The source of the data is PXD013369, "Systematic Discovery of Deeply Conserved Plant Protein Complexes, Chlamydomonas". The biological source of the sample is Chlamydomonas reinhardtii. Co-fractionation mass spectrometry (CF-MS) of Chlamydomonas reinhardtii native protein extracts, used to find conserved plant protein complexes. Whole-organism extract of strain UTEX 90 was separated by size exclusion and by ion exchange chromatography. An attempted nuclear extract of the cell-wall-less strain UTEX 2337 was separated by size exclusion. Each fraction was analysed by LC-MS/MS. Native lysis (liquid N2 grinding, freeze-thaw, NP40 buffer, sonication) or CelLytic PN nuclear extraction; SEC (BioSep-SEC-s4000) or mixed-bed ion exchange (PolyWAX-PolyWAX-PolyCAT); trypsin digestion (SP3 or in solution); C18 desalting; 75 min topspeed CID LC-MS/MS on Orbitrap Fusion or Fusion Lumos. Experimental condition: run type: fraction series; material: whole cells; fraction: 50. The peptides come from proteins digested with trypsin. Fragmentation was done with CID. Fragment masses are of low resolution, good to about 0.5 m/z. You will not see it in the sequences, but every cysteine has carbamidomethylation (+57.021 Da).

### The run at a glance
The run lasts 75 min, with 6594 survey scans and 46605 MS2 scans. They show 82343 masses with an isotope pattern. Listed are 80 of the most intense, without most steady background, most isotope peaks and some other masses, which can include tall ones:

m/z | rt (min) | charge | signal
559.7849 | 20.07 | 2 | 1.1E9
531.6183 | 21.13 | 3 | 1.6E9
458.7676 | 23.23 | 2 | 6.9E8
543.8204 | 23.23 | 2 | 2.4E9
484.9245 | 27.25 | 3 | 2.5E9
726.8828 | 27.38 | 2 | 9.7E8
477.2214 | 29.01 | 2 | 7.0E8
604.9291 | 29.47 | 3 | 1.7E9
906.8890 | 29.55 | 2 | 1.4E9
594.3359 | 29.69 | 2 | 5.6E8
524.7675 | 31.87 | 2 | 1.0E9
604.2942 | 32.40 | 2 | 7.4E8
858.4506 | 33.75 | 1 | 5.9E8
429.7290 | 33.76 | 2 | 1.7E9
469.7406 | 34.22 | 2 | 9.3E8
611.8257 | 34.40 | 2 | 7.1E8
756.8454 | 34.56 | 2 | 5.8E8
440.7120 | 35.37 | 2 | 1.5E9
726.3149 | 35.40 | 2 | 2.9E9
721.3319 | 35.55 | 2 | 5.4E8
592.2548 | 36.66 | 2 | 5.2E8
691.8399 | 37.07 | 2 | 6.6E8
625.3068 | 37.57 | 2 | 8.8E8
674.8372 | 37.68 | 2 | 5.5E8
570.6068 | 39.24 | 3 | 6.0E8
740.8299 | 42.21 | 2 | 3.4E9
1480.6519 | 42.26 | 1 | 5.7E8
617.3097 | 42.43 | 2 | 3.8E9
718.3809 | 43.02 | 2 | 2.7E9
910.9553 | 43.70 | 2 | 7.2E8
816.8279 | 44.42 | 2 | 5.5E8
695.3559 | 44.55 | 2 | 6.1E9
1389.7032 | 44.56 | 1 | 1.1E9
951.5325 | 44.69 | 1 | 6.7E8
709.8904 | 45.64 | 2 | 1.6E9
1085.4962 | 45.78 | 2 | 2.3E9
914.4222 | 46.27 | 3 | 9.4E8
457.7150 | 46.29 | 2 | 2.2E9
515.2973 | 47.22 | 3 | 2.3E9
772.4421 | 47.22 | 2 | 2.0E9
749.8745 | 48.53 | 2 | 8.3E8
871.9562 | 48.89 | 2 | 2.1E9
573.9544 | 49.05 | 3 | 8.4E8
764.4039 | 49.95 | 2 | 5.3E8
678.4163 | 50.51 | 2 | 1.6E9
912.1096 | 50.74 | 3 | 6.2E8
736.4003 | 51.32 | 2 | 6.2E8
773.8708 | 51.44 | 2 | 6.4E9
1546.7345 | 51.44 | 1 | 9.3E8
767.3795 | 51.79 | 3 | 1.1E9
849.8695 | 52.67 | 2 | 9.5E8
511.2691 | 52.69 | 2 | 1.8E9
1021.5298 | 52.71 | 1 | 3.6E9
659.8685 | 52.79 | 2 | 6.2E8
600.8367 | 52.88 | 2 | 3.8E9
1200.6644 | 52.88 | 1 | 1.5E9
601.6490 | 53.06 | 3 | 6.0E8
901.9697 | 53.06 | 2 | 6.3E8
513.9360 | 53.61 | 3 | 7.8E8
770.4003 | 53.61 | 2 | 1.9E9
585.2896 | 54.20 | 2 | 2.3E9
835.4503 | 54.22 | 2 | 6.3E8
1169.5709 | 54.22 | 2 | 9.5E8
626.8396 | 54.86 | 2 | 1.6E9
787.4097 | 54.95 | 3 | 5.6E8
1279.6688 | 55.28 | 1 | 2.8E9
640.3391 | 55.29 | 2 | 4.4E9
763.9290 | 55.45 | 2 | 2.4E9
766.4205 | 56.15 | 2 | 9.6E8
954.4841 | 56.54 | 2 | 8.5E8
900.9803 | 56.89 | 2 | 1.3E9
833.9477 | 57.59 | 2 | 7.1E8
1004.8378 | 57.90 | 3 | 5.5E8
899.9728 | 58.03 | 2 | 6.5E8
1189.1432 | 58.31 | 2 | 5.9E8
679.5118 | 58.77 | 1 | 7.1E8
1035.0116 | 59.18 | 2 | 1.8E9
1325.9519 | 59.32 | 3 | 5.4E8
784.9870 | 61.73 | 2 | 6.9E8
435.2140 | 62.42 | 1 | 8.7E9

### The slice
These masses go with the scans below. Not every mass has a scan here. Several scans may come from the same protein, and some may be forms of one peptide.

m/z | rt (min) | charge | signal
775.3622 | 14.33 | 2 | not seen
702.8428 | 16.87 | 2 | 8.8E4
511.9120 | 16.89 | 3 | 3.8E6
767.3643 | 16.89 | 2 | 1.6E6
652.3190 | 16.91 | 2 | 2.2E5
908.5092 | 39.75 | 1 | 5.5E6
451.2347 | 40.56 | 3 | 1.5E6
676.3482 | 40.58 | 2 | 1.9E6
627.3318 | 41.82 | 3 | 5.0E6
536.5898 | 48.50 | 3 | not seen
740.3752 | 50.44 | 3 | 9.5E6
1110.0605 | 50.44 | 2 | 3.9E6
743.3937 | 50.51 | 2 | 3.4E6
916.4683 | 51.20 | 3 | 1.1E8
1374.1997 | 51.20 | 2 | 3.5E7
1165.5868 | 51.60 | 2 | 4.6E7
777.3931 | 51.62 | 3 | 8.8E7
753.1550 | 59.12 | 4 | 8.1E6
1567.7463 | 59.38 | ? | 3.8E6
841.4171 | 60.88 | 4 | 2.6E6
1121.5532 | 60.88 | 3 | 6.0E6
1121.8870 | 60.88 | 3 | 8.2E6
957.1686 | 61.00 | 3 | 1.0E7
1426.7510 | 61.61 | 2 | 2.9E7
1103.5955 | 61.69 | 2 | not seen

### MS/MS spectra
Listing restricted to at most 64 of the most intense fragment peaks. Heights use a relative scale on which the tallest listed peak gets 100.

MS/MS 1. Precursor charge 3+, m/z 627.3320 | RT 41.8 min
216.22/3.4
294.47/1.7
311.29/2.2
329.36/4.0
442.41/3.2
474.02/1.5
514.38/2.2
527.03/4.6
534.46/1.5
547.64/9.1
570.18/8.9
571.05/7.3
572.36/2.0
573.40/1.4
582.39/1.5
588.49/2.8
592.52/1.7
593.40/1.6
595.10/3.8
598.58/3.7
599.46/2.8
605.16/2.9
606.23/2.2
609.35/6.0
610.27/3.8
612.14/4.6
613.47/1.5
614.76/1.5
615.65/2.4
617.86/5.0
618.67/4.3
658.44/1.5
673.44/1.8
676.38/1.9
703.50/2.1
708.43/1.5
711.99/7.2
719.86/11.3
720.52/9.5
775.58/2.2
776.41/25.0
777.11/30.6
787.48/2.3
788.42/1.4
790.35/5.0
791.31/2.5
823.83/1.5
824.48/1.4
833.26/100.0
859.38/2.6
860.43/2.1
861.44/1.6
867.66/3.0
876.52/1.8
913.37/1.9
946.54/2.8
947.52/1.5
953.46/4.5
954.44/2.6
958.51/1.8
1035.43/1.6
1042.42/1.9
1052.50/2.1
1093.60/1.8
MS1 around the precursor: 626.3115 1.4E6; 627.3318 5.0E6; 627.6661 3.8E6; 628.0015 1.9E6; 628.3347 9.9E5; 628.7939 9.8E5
First choice: SKILSEEFGWDKEIAK
Probability correct: 99%
Protein: Elongation factor Tu, chloroplastic (CHLRE_12g516200v5, A8JHX9)
Peak annotations: 588.49 -> y5; 703.50 -> y6 +D; 946.54 -> y8 +GW; 547.64 -> y9^2 +F; 612.14 -> y10^2 +E; 719.86 -> y12^2 +SE; 776.41 -> y13^2 +L; 833.26 -> y14^2 +I; 216.22 -> b2 +SK; 329.36 -> b3 +I; 787.48 -> b7; 775.58 -> b13^2; 867.66 -> b15^2 +IA; 311.29 -> b3-H2O; 788.42 -> b7 iso1; 947.52 -> y8 iso1

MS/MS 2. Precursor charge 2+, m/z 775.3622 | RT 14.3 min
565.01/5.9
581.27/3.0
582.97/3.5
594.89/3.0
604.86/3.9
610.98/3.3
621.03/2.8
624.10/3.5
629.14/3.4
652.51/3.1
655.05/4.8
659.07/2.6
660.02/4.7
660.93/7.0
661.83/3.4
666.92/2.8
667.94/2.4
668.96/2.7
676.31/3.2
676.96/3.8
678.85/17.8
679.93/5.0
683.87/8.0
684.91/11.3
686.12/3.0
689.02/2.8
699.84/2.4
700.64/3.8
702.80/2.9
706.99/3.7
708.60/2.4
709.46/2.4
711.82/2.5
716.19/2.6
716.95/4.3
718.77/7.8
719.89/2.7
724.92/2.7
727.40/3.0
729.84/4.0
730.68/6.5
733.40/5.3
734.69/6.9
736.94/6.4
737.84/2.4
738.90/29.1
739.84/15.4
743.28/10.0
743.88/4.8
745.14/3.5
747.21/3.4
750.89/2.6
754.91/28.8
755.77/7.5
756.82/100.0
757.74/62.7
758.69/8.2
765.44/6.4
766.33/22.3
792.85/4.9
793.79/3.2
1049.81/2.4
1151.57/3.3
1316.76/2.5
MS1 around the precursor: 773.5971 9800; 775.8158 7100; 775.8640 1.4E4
First choice: ETVTAQSDHTVM[Oxidation]SK
Probability correct: 90%
Protein: Elongation factor Tu, chloroplastic (CHLRE_12g516200v5, A8JHX9)
Peak annotations: 581.27 -> y5; 1151.57 -> b11-H2O; 766.33 -> precursor-H2O^2

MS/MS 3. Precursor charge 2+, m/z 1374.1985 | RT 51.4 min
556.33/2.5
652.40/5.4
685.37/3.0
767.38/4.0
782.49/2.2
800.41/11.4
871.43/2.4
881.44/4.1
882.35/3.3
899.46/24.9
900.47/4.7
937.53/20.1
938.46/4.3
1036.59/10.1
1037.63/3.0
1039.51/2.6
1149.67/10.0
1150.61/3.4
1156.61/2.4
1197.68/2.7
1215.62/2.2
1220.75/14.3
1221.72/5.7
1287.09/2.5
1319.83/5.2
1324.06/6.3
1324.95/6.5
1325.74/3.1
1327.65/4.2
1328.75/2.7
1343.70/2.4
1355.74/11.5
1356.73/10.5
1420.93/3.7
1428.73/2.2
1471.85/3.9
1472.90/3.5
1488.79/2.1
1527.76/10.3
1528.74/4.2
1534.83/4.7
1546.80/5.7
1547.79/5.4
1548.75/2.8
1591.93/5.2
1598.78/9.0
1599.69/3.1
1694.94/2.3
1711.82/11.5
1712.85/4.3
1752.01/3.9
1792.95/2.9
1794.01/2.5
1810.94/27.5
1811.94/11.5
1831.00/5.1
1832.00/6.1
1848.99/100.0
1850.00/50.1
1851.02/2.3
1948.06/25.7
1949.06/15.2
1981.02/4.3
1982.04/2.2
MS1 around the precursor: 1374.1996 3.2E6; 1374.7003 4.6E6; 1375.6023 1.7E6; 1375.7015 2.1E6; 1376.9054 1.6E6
First choice: KQEAVEDVPCGNTVALVGLDQYITK
Probability correct: 99%
Protein: Elongation factor Tu, chloroplastic (CHLRE_12g516200v5, A8JHX9)
Peak annotations: 652.40 -> y5; 767.38 -> y6 +D; 937.53 -> y8 +GL; 1036.59 -> y9 +V; 1149.67 -> y10 +L; 1220.75 -> y11 +A; 1319.83 -> y12 +V; 1420.93 -> y13 +T; 1534.83 -> y14 +N; 1591.93 -> y15 +G; 1752.01 -> y16 +C; 1848.99 -> y17 +P; 1948.06 -> y18 +V; 556.33 -> b5; 685.37 -> b6 +E; 800.41 -> b7 +D; 899.46 -> b8 +V; 1156.61 -> b10 +PC; 1327.65 -> b12 +GN; 1428.73 -> b13 +T; 1527.76 -> b14 +V; 1598.78 -> b15 +A; 1711.82 -> b16 +L; 1810.94 -> b17 +V; 1981.02 -> b19 +GL; 1831.00 -> y17-H2O; 782.49 -> b7-H2O; 881.44 -> b8-H2O; 1694.94 -> b16-NH3; 1792.95 -> b17-H2O; 871.43 -> a8; 900.47 -> b8 iso1; 938.46 -> y8 iso1; 1037.63 -> y9 iso1; 1150.61 -> y10 iso1; 1221.72 -> y11 iso1; 1328.75 -> b12 iso1; 1528.74 -> b14 iso1; 1599.69 -> b15 iso1; 1712.85 -> b16 iso1; 1811.94 -> b17 iso1; 1850.00 -> y17 iso1; 1949.06 -> y18 iso1; 1982.04 -> b19 iso1

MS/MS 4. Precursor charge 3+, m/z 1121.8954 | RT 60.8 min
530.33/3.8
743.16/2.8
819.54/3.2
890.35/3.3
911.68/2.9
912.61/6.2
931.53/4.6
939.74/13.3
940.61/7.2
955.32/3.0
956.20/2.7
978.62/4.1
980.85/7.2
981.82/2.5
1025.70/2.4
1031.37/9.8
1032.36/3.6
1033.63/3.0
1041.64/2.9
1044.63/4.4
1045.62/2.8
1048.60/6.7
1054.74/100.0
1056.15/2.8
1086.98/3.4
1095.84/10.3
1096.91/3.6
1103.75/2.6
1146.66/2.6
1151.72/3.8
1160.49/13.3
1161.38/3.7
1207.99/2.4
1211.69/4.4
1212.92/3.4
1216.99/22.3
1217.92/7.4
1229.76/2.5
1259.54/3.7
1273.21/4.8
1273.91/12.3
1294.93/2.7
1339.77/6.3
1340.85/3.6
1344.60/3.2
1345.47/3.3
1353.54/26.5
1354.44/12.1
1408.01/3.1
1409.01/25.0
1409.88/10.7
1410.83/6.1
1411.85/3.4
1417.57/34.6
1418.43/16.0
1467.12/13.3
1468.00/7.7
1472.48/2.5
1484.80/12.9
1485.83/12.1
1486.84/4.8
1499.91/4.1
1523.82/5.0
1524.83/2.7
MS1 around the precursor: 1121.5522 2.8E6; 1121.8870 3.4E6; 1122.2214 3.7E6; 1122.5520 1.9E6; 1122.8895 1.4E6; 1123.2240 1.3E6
First choice: SDPMVQCIIEETGEHIIAGAGELHLEICLK as its M+1 isotope
Probability correct: 85%
Protein: Elongation factor Tu, chloroplastic (CHLRE_12g516200v5, A8JHX9)
Peak annotations: 912.61 -> y7; 1025.70 -> y8 +L; 1211.69 -> y10 +GE; 1339.77 -> y12 +GA; 980.85 -> y18^2; 1031.37 -> y19^2 +T; 1095.84 -> y20^2 +E; 1216.99 -> y22^2 +IE; 1273.21 -> y23^2 +I; 1353.54 -> y24^2 +C; 1417.57 -> y25^2 +Q; 1467.12 -> y26^2 +V; 530.33 -> b5; 931.53 -> b8 +QCI; 1044.63 -> b9 +I; 1472.48 -> b27^2; 1160.49 -> y21^2 or b22-H2O^2; 1045.62 -> b9 iso1; 1340.85 -> y12 iso1

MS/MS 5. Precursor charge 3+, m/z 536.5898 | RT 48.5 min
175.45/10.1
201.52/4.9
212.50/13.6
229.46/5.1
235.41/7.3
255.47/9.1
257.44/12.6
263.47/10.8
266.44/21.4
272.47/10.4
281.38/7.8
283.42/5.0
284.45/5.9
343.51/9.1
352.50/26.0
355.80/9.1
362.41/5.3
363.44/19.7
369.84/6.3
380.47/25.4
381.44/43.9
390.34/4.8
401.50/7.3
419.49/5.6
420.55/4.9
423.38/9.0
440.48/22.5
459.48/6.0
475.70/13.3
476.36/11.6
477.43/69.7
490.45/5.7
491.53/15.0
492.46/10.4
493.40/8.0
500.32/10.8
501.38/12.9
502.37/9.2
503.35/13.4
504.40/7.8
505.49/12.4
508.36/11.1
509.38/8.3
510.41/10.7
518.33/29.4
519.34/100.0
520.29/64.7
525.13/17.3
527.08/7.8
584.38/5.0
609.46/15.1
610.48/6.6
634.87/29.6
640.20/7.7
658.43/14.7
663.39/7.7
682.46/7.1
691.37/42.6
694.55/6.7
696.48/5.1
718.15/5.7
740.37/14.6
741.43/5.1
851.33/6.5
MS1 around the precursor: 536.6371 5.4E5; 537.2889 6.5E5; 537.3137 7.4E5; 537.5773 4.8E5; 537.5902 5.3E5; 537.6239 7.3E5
First choice: NCDPNGPLMVYISK
Probability correct: 90%
Protein: Elongation factor Tu, chloroplastic (CHLRE_12g516200v5, A8JHX9)
Peak annotations: 510.41 -> y4; 609.46 -> y5 +V; 740.37 -> y6 +M; 475.70 -> y8^2 +PL; 390.34 -> b3 +NCD; 500.32 -> b9^2; 640.20 -> b6-H2O; 658.43 -> b6 or y12-H2O^2; 610.48 -> y5 iso1; 741.43 -> y6 iso1

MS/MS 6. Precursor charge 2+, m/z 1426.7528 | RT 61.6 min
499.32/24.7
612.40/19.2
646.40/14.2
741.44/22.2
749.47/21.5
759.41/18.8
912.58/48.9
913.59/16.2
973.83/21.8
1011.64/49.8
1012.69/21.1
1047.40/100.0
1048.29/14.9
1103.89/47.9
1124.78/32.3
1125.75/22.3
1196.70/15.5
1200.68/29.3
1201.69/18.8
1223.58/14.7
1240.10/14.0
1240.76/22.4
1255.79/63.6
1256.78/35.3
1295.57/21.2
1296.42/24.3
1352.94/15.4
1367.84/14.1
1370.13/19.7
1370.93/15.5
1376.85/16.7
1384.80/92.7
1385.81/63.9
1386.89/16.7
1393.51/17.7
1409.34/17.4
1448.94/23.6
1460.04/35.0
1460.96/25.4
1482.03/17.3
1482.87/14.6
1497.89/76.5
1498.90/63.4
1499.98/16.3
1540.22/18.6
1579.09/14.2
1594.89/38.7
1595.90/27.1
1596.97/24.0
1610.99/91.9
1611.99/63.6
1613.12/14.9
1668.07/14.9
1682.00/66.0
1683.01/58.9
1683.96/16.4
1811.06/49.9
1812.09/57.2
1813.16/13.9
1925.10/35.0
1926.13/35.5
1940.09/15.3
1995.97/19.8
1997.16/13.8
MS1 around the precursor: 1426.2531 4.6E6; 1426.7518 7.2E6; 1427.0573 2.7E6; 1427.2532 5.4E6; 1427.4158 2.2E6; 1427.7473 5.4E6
First choice: IMQSWLPANEALLEMIVYHLPSPAK as its M+1 isotope
Probability correct: 99%
Protein: Elongation factor Tu, chloroplastic (CHLRE_12g516200v5, A8JHX9)
Peak annotations: 499.32 -> y5; 612.40 -> y6 +L; 749.47 -> y7 +H; 912.58 -> y8 +Y; 1011.64 -> y9 +V; 1124.78 -> y10 +I; 1255.79 -> y11 +M; 1384.80 -> y12 +E; 1497.89 -> y13 +L; 1610.99 -> y14 +L; 1682.00 -> y15 +A; 1811.06 -> y16 +E; 1925.10 -> y17 +N; 1047.40 -> y19^2 +PA; 1103.89 -> y20^2 +L; 1196.70 -> y21^2 +W; 1370.13 -> y24^2 +MQS; 646.40 -> b5; 759.41 -> b6 +L; 1940.09 -> b17; 1367.84 -> y12-NH3; 741.44 -> b6-H2O; 1223.58 -> b11-H2O; 913.59 -> y8 iso1; 1012.69 -> y9 iso1; 1125.75 -> y10 iso1; 1256.78 -> y11 iso1; 1385.81 -> y12 iso1; 1498.90 -> y13 iso1; 1611.99 -> y14 iso1; 1683.01 -> y15 iso1; 1812.09 -> y16 iso1; 1926.13 -> y17 iso1

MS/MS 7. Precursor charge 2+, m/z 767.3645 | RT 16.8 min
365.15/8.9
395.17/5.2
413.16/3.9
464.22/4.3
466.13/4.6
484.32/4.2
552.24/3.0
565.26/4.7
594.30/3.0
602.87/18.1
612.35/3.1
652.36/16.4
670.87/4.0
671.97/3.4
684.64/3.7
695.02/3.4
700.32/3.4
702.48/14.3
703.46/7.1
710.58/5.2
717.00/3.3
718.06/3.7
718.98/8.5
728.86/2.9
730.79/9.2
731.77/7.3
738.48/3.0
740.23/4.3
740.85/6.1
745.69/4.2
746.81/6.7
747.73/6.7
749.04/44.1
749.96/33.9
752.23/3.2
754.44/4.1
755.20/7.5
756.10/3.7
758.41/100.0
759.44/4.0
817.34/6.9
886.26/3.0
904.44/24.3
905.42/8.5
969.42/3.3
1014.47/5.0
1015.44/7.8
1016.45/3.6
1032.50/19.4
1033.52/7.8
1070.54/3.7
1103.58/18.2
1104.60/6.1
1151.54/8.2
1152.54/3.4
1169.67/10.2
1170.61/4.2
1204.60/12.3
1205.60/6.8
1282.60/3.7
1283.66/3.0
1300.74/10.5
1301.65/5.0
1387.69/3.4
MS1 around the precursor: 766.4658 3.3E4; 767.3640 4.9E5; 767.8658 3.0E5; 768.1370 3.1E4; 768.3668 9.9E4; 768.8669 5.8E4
First choice: ETVTAQSDHTVMSK
Probability correct: 99%
Protein: Elongation factor Tu, chloroplastic (CHLRE_12g516200v5, A8JHX9)
Peak annotations: 365.15 -> y3 +MSK; 464.22 -> y4 +V; 565.26 -> y5 +T; 702.48 -> y6 +H; 817.34 -> y7 +D; 904.44 -> y8 +S; 1032.50 -> y9 +Q; 1103.58 -> y10 +A; 1204.60 -> y11 +T; 602.87 -> y11^2; 652.36 -> y12^2 +V; 969.42 -> b9; 1070.54 -> b10 +T; 1169.67 -> b11 +V; 1300.74 -> b12 +M; 1014.47 -> y9-H2O; 1015.44 -> y9-NH3; 413.16 -> b4-H2O; 484.32 -> b5-H2O; 612.35 -> b6-H2O; 700.32 -> b7-NH3; 1151.54 -> b11-H2O; 1282.60 -> b12-H2O; 758.41 -> precursor-H2O^2; 703.46 -> y6 iso1; 905.42 -> y8 iso1; 1016.45 -> y9-NH3 iso1; 1033.52 -> y9 iso1; 1104.60 -> y10 iso1; 1170.61 -> b11 iso1; 1205.60 -> y11 iso1; 1301.65 -> b12 iso1

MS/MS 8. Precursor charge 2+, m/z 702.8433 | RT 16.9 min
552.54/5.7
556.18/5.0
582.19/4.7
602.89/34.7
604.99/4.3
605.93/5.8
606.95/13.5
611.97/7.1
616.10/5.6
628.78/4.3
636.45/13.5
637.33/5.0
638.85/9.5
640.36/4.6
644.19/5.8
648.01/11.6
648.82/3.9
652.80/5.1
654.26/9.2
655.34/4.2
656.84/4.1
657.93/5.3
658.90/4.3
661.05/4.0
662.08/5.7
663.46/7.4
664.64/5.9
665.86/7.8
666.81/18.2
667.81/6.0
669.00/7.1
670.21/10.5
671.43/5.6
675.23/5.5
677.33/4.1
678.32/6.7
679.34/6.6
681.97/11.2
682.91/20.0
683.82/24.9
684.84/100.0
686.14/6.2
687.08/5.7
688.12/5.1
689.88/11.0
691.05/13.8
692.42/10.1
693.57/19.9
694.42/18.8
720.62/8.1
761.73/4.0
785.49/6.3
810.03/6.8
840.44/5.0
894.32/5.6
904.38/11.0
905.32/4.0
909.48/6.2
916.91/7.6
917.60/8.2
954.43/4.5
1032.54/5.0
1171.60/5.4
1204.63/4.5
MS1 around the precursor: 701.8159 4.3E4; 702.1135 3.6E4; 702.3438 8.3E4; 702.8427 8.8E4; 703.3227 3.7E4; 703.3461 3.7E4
Relative to scan 7, this peptide measures about 129.04 Da lighter. The two peak together, so the shorter may have broken off the longer in the ion source. The peaks in common include scan 7's y8, y9, y11 and y11^2. Moved by the same mass: scan 7's b9 to 840.44 (b8 here), b12 to 1171.60 (b11 here).
First choice: TVTAQSDHTVMSK
Probability correct: 99%
Protein: Elongation factor Tu, chloroplastic (CHLRE_12g516200v5, A8JHX9)
Peak annotations: 904.38 -> y8; 1032.54 -> y9 +Q; 1204.63 -> y11 +TA; 602.89 -> y11^2; 840.44 -> b8; 1171.60 -> b11 +TVM; 905.32 -> y8 iso1

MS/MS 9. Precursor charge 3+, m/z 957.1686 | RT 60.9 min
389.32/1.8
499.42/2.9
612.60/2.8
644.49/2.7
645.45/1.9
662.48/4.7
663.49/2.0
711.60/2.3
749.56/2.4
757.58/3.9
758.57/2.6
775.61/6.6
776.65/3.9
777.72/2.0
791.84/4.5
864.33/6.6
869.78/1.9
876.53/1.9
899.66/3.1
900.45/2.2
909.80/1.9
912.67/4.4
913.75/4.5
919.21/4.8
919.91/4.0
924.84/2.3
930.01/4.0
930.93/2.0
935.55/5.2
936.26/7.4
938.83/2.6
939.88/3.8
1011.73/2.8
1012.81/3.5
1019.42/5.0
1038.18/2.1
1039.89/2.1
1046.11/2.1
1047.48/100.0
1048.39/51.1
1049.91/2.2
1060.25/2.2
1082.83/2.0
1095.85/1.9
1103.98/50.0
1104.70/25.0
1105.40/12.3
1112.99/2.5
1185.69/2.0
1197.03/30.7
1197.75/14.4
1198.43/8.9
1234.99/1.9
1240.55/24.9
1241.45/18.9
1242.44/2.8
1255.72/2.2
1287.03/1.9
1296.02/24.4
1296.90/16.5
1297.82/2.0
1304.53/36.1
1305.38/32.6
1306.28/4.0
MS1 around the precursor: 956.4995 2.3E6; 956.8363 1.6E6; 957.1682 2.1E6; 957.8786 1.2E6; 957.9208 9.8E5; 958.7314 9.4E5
First choice: IM[Oxidation]QSWLPANEALLEMIVYHLPSPAK as its M+2 isotope
Probability correct: 50%
Next best: IM[Oxidation]QSWLPAN[Deamidated]EALLEMIVYHLPSPAK as its M+1 isotope (35%)
Protein: Elongation factor Tu, chloroplastic (CHLRE_12g516200v5, A8JHX9)
Peak annotations (best match): 499.42 -> y5; 612.60 -> y6 +L; 912.67 -> y8 +YH; 1011.73 -> y9 +V; 1255.72 -> y11 +MI; 1047.48 -> y19^2; 1103.98 -> y20^2 +L; 1197.03 -> y21^2 +W; 1240.55 -> y22^2 +S; 1304.53 -> y23^2 +Q; 389.32 -> b3 +IM[Oxidation]Q; 662.48 -> b5 +SW; 775.61 -> b6 +L; 1060.25 -> b18^2; 644.49 -> b5-H2O; 757.58 -> b6-H2O; 663.49 -> b5 iso1; 776.65 -> b6 iso1

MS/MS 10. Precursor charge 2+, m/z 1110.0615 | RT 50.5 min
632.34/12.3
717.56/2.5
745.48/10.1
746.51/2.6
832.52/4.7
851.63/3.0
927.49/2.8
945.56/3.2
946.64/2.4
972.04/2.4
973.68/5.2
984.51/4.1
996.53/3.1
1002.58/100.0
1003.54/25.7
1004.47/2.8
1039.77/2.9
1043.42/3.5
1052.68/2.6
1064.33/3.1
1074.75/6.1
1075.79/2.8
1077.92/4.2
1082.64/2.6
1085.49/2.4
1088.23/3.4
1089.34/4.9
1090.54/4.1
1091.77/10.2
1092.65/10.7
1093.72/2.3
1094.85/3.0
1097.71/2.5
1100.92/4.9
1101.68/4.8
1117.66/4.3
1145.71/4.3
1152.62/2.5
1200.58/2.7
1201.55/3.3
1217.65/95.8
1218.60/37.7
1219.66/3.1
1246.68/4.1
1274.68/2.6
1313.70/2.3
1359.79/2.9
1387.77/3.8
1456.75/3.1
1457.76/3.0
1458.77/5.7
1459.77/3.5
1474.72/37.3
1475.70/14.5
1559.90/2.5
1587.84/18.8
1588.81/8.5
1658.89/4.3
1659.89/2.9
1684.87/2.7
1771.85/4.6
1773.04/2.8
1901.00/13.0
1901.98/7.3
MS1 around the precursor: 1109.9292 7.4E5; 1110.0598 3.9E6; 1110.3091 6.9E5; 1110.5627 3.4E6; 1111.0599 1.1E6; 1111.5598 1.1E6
First choice: LYIQARPMEDGLAEAIESGR
Probability correct: 99%
Protein: Elongation factor Tu, chloroplastic (CHLRE_12g516200v5, A8JHX9)
Peak annotations: 632.34 -> y6; 832.52 -> y8 +AE; 1002.58 -> y10 +GL; 1117.66 -> y11 +D; 1474.72 -> y14 +PME; 851.63 -> y16^2 +AR; 972.04 -> y18^2 +IQ; 745.48 -> b6; 973.68 -> b8 +PM; 1217.65 -> b10 +ED; 1274.68 -> b11 +G; 1387.77 -> b12 +L; 1458.77 -> b13 +A; 1587.84 -> b14 +E; 1658.89 -> b15 +A; 1771.85 -> b16 +I; 1901.00 -> b17 +E; 927.49 -> y9-H2O; 984.51 -> y10-H2O; 1456.75 -> y14-H2O; 1684.87 -> y16-NH3; 1200.58 -> b10-NH3; 717.56 -> a6; 1074.75 -> a9; 1559.90 -> a14; 746.51 -> b6 iso1; 1003.54 -> y10 iso1; 1218.60 -> b10 iso1; 1459.77 -> b13 iso1; 1475.70 -> y14 iso1; 1588.81 -> b14 iso1; 1659.89 -> b15 iso1; 1773.04 -> b16 iso1; 1901.98 -> b17 iso1

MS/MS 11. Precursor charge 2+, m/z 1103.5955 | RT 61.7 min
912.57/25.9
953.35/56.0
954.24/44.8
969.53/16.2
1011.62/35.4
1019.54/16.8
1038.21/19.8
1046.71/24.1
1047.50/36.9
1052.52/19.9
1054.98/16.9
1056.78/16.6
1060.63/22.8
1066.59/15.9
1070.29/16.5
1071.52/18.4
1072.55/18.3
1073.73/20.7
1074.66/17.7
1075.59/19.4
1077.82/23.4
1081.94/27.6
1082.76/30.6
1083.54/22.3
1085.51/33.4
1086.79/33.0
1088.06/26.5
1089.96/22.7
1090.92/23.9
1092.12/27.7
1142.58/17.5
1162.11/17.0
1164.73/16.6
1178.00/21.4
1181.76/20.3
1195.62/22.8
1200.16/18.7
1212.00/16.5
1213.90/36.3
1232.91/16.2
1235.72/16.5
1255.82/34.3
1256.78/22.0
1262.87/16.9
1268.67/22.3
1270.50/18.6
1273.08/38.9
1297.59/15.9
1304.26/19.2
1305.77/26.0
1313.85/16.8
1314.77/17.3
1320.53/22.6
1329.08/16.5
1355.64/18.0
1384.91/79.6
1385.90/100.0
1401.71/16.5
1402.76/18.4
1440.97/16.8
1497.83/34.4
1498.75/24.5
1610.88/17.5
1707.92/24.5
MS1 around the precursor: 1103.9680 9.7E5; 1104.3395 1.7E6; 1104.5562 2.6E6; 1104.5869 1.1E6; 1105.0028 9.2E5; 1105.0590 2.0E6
First choice: LPANEALLEMIVYHLPSPAK
Probability correct: 50%
Protein: Elongation factor Tu, chloroplastic (CHLRE_12g516200v5, A8JHX9), if the peptide is right
Peak annotations: 912.57 -> y8; 1011.62 -> y9 +V; 1255.82 -> y11 +MI; 1384.91 -> y12 +E; 1497.83 -> y13 +L; 1610.88 -> y14 +L; 1047.50 -> y19^2; 1082.76 -> b10; 1195.62 -> b11 +I; 1707.92 -> b15; 1256.78 -> y11 iso1; 1498.75 -> y13 iso1

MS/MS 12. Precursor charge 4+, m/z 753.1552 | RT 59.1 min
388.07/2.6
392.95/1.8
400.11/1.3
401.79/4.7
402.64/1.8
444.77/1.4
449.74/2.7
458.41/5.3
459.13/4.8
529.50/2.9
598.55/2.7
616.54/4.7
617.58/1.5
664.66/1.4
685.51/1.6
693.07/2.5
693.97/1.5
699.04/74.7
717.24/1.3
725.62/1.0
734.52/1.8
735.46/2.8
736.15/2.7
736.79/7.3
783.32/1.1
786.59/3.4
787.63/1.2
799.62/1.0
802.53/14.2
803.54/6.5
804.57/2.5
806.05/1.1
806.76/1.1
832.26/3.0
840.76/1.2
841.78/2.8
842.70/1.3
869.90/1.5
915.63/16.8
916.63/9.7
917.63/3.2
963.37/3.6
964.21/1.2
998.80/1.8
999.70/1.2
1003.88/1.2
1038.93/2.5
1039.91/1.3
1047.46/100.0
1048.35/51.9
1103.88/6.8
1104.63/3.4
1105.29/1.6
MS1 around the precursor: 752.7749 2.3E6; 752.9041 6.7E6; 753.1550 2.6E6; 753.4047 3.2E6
First choice: RIMQSWLPANEALLEMIVYHLPSPAK as its M+2 isotope
Probability correct: 90%
Protein: Elongation factor Tu, chloroplastic (CHLRE_12g516200v5, A8JHX9)
Peak annotations: 841.78 -> y15^2; 963.37 -> y17^2 +NE; 1047.46 -> y19^2 +PA; 1103.88 -> y20^2 +L; 529.50 -> b4; 616.54 -> b5 +S; 802.53 -> b6 +W; 401.79 -> b6^2; 915.63 -> b7 +L; 458.41 -> b7^2; 617.58 -> b5 iso1; 803.54 -> b6 iso1; 916.63 -> b7 iso1

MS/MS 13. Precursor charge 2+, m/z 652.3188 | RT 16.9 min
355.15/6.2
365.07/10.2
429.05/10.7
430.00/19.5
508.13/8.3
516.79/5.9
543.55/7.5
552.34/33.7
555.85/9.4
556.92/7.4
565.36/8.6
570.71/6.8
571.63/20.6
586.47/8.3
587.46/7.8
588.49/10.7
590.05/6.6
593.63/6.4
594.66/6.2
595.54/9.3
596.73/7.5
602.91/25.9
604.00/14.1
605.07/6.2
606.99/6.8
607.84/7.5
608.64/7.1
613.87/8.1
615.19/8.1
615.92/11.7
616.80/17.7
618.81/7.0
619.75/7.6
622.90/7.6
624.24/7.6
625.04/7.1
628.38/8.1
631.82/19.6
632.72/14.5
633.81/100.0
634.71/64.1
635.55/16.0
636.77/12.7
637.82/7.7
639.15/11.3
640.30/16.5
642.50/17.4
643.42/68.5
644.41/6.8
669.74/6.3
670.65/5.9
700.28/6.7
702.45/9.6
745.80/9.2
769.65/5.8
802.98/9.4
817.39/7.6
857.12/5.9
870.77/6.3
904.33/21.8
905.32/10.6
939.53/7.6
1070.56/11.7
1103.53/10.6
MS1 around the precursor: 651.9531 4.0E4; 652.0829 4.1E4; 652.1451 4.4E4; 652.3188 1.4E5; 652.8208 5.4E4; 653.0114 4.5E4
Relative to scan 8, the neutral mass is about 101.05 Da lighter. Shared peaks include scan 8's y8 and y11^2. Moved by the same mass: scan 8's b11 to 1070.56 (b10 here), y11 to 1103.53 (y10 here).
First choice: VTAQSDHTVMSK
Probability correct: 99%
Protein: Elongation factor Tu, chloroplastic (CHLRE_12g516200v5, A8JHX9)
Peak annotations: 365.07 -> y3 +MSK; 565.36 -> y5 +TV; 702.45 -> y6 +H; 817.39 -> y7 +D; 904.33 -> y8 +S; 516.79 -> y9^2 +Q; 1103.53 -> y10 +A; 552.34 -> y10^2; 602.91 -> y11^2 +T; 939.53 -> b9; 1070.56 -> b10 +M; 643.42 -> precursor-H2O^2; 905.32 -> y8 iso1

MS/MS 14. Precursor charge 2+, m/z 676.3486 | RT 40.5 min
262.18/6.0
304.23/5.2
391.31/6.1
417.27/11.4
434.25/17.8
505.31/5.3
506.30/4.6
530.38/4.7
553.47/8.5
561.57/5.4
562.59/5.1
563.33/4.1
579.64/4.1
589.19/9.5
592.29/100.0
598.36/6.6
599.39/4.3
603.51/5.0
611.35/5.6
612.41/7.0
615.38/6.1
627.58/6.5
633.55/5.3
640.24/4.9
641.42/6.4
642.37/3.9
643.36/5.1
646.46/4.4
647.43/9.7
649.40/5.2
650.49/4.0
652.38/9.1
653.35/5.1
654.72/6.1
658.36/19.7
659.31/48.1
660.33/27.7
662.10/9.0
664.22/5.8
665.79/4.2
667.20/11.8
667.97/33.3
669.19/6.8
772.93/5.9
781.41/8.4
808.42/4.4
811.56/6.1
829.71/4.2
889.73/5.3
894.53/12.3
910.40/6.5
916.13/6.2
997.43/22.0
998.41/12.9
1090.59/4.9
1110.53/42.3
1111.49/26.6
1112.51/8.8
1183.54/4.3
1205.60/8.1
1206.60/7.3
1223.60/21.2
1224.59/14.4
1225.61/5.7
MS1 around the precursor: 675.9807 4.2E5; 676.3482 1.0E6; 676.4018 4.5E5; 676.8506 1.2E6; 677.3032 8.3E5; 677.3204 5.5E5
First choice: KILSEEFGWDK
Probability correct: 99%
Protein: Elongation factor Tu, chloroplastic (CHLRE_12g516200v5, A8JHX9)
Peak annotations: 262.18 -> y2 +DK; 505.31 -> y4 +GW; 652.38 -> y5 +F; 781.41 -> y6 +E; 391.31 -> y6^2; 910.40 -> y7 +E; 997.43 -> y8 +S; 1110.53 -> y9 +L; 1223.60 -> y10 +I; 612.41 -> y10^2; 1090.59 -> b9; 1205.60 -> b10 +D; 553.47 -> b5-H2O; 667.20 -> precursor-H2O^2; 653.35 -> y5 iso1; 998.41 -> y8 iso1; 1111.49 -> y9 iso1; 1224.59 -> y10 iso1

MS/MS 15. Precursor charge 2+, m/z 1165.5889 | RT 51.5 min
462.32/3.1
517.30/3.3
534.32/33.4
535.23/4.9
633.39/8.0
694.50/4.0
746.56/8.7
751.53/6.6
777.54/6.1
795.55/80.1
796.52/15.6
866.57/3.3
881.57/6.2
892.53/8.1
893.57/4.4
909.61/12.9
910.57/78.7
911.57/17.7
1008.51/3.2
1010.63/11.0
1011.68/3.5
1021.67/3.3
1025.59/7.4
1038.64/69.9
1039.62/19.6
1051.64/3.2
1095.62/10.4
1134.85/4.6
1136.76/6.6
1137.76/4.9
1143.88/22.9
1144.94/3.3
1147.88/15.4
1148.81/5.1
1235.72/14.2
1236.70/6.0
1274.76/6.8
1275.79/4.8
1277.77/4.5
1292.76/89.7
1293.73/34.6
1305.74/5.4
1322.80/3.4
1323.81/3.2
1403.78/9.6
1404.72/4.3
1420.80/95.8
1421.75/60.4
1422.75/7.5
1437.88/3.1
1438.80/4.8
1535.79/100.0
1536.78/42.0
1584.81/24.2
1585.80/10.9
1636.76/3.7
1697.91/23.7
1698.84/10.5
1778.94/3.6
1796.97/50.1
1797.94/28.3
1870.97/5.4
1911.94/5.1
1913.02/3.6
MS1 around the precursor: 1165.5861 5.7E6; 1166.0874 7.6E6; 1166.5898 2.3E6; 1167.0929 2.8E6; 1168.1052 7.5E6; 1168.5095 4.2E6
First choice: YRVDVLYEGPLDDTYATAIR
Probability correct: 99%
Protein: Elongation factor Tu, chloroplastic (CHLRE_12g516200v5, A8JHX9)
Peak annotations: 694.50 -> y6; 795.55 -> y7 +T; 910.57 -> y8 +D; 1025.59 -> y9 +D; 1235.72 -> y11 +PL; 1292.76 -> y12 +G; 1421.75 -> y13 +E; 1584.81 -> y14 +Y; 1697.91 -> y15 +L; 1796.97 -> y16 +V; 1911.94 -> y17 +D; 534.32 -> b4; 633.39 -> b5 +V; 746.56 -> b6 +L; 909.61 -> b7 +Y; 1038.64 -> b8 +E; 1095.62 -> b9 +G; 1305.74 -> b11 +PL; 1420.80 -> b12 +D; 1535.79 -> b13 +D; 1636.76 -> b14 +T; 1870.97 -> b16 +YA; 777.54 -> y7-H2O; 1008.51 -> y9-NH3; 1274.76 -> y12-H2O; 1778.94 -> y16-H2O; 517.30 -> b4-NH3; 1021.67 -> b8-NH3; 881.57 -> a7; 1010.63 -> a8; 1277.77 -> a11; 892.53 -> b7-NH3 or y8-H2O; 1403.78 -> b12-NH3 or y13-H2O; 535.23 -> b4 iso1; 796.52 -> y7 iso1; 911.57 -> y8 iso1; 1039.62 -> b8 iso1; 1236.70 -> y11 iso1; 1293.73 -> y12 iso1; 1422.75 -> y13 iso1; 1536.78 -> b13 iso1; 1585.80 -> y14 iso1; 1698.84 -> y15 iso1; 1797.94 -> y16 iso1; 1913.02 -> y17 iso1

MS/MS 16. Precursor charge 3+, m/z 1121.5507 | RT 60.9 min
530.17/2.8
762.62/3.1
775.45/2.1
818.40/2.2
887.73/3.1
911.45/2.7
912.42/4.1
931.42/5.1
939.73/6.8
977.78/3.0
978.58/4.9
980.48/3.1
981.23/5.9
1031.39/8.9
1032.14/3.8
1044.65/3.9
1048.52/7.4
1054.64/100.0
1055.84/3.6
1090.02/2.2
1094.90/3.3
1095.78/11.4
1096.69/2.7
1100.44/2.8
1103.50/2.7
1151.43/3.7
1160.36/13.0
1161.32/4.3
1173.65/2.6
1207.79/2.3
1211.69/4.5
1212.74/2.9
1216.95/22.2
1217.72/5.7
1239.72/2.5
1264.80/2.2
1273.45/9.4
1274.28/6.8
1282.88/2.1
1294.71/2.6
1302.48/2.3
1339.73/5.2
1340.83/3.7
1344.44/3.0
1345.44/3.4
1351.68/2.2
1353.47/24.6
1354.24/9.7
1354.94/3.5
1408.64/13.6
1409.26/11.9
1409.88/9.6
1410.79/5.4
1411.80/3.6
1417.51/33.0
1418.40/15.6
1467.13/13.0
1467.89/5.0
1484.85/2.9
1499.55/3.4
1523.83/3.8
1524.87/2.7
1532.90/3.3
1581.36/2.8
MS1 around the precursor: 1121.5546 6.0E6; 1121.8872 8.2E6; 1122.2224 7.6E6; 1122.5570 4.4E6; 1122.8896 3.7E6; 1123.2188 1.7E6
First choice: SDPMVQCIIEETGEHIIAGAGELHLEICLK
Probability correct: 99%
Protein: Elongation factor Tu, chloroplastic (CHLRE_12g516200v5, A8JHX9)
Peak annotations: 775.45 -> y6; 912.42 -> y7 +H; 1211.69 -> y10 +GEL; 1282.88 -> y11 +A; 1339.73 -> y12 +G; 1523.83 -> y14 +IA; 887.73 -> y16^2 +HI; 980.48 -> y18^2 +GE; 1031.39 -> y19^2 +T; 1095.78 -> y20^2 +E; 1160.36 -> y21^2 +E; 1216.95 -> y22^2 +I; 1273.45 -> y23^2 +I; 1353.47 -> y24^2 +C; 1417.51 -> y25^2 +Q; 1467.13 -> y26^2 +V; 1054.64 -> y28^3 +PM; 530.17 -> b5; 818.40 -> b7 +QC; 931.42 -> b8 +I; 1044.65 -> b9 +I; 1173.65 -> b10 +E; 1302.48 -> b11 +E; 1294.71 -> b24^2; 1408.64 -> y25-H2O^2 or y25-NH3^2; 1212.74 -> y10 iso1; 1340.83 -> y12 iso1; 1524.87 -> y14 iso1

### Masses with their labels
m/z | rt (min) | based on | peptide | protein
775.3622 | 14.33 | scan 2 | ETVTAQSDHTVM[Oxidation]SK | Elongation factor Tu, chloroplastic (A8JHX9)
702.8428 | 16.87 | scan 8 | TVTAQSDHTVMSK | Elongation factor Tu, chloroplastic (A8JHX9)
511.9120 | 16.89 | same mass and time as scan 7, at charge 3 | ETVTAQSDHTVMSK | Elongation factor Tu, chloroplastic (A8JHX9)
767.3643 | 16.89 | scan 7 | ETVTAQSDHTVMSK | Elongation factor Tu, chloroplastic (A8JHX9)
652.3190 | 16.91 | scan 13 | VTAQSDHTVMSK | Elongation factor Tu, chloroplastic (A8JHX9)
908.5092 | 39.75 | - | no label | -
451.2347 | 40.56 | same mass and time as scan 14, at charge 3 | KILSEEFGWDK | Elongation factor Tu, chloroplastic (A8JHX9)
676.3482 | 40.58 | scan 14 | KILSEEFGWDK | Elongation factor Tu, chloroplastic (A8JHX9)
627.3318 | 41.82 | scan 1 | SKILSEEFGWDKEIAK | Elongation factor Tu, chloroplastic (A8JHX9)
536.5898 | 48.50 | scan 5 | NCDPNGPLMVYISK | Elongation factor Tu, chloroplastic (A8JHX9)
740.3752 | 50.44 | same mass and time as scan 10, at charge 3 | LYIQARPMEDGLAEAIESGR | Elongation factor Tu, chloroplastic (A8JHX9)
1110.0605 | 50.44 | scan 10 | LYIQARPMEDGLAEAIESGR | Elongation factor Tu, chloroplastic (A8JHX9)
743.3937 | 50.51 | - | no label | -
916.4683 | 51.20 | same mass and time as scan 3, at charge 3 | KQEAVEDVPCGNTVALVGLDQYITK | Elongation factor Tu, chloroplastic (A8JHX9)
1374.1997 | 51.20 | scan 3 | KQEAVEDVPCGNTVALVGLDQYITK | Elongation factor Tu, chloroplastic (A8JHX9)
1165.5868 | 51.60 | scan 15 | YRVDVLYEGPLDDTYATAIR | Elongation factor Tu, chloroplastic (A8JHX9)
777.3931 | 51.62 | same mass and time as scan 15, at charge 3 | YRVDVLYEGPLDDTYATAIR | Elongation factor Tu, chloroplastic (A8JHX9)
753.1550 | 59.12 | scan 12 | RIMQSWLPANEALLEMIVYHLPSPAK as its M+2 isotope | Elongation factor Tu, chloroplastic (A8JHX9)
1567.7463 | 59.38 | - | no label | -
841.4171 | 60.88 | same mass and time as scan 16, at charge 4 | SDPMVQCIIEETGEHIIAGAGELHLEICLK | Elongation factor Tu, chloroplastic (A8JHX9)
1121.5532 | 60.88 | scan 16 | SDPMVQCIIEETGEHIIAGAGELHLEICLK | Elongation factor Tu, chloroplastic (A8JHX9)
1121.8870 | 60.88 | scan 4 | SDPMVQCIIEETGEHIIAGAGELHLEICLK as its M+1 isotope | Elongation factor Tu, chloroplastic (A8JHX9)
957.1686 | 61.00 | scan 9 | IM[Oxidation]QSWLPANEALLEMIVYHLPSPAK as its M+2 isotope (uncertain) | Elongation factor Tu, chloroplastic (A8JHX9)
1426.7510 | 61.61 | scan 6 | IMQSWLPANEALLEMIVYHLPSPAK as its M+1 isotope | Elongation factor Tu, chloroplastic (A8JHX9)
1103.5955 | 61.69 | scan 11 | LPANEALLEMIVYHLPSPAK (uncertain) | Elongation factor Tu, chloroplastic (A8JHX9), if the peptide is right

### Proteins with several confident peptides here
- Scans 1, 2, 3, 4, 5, 6, 7, 8, 9, 10, 12, 13, 14, 15 and 16: 12 peptides of Elongation factor Tu, chloroplastic (CHLRE_12g516200v5, A8JHX9). These scans cover residues 322-347, 351-384, 441-465, 516-545, 568-581, 589-608 and 619-634 of its 845 residues. Scan 11 may belong here too.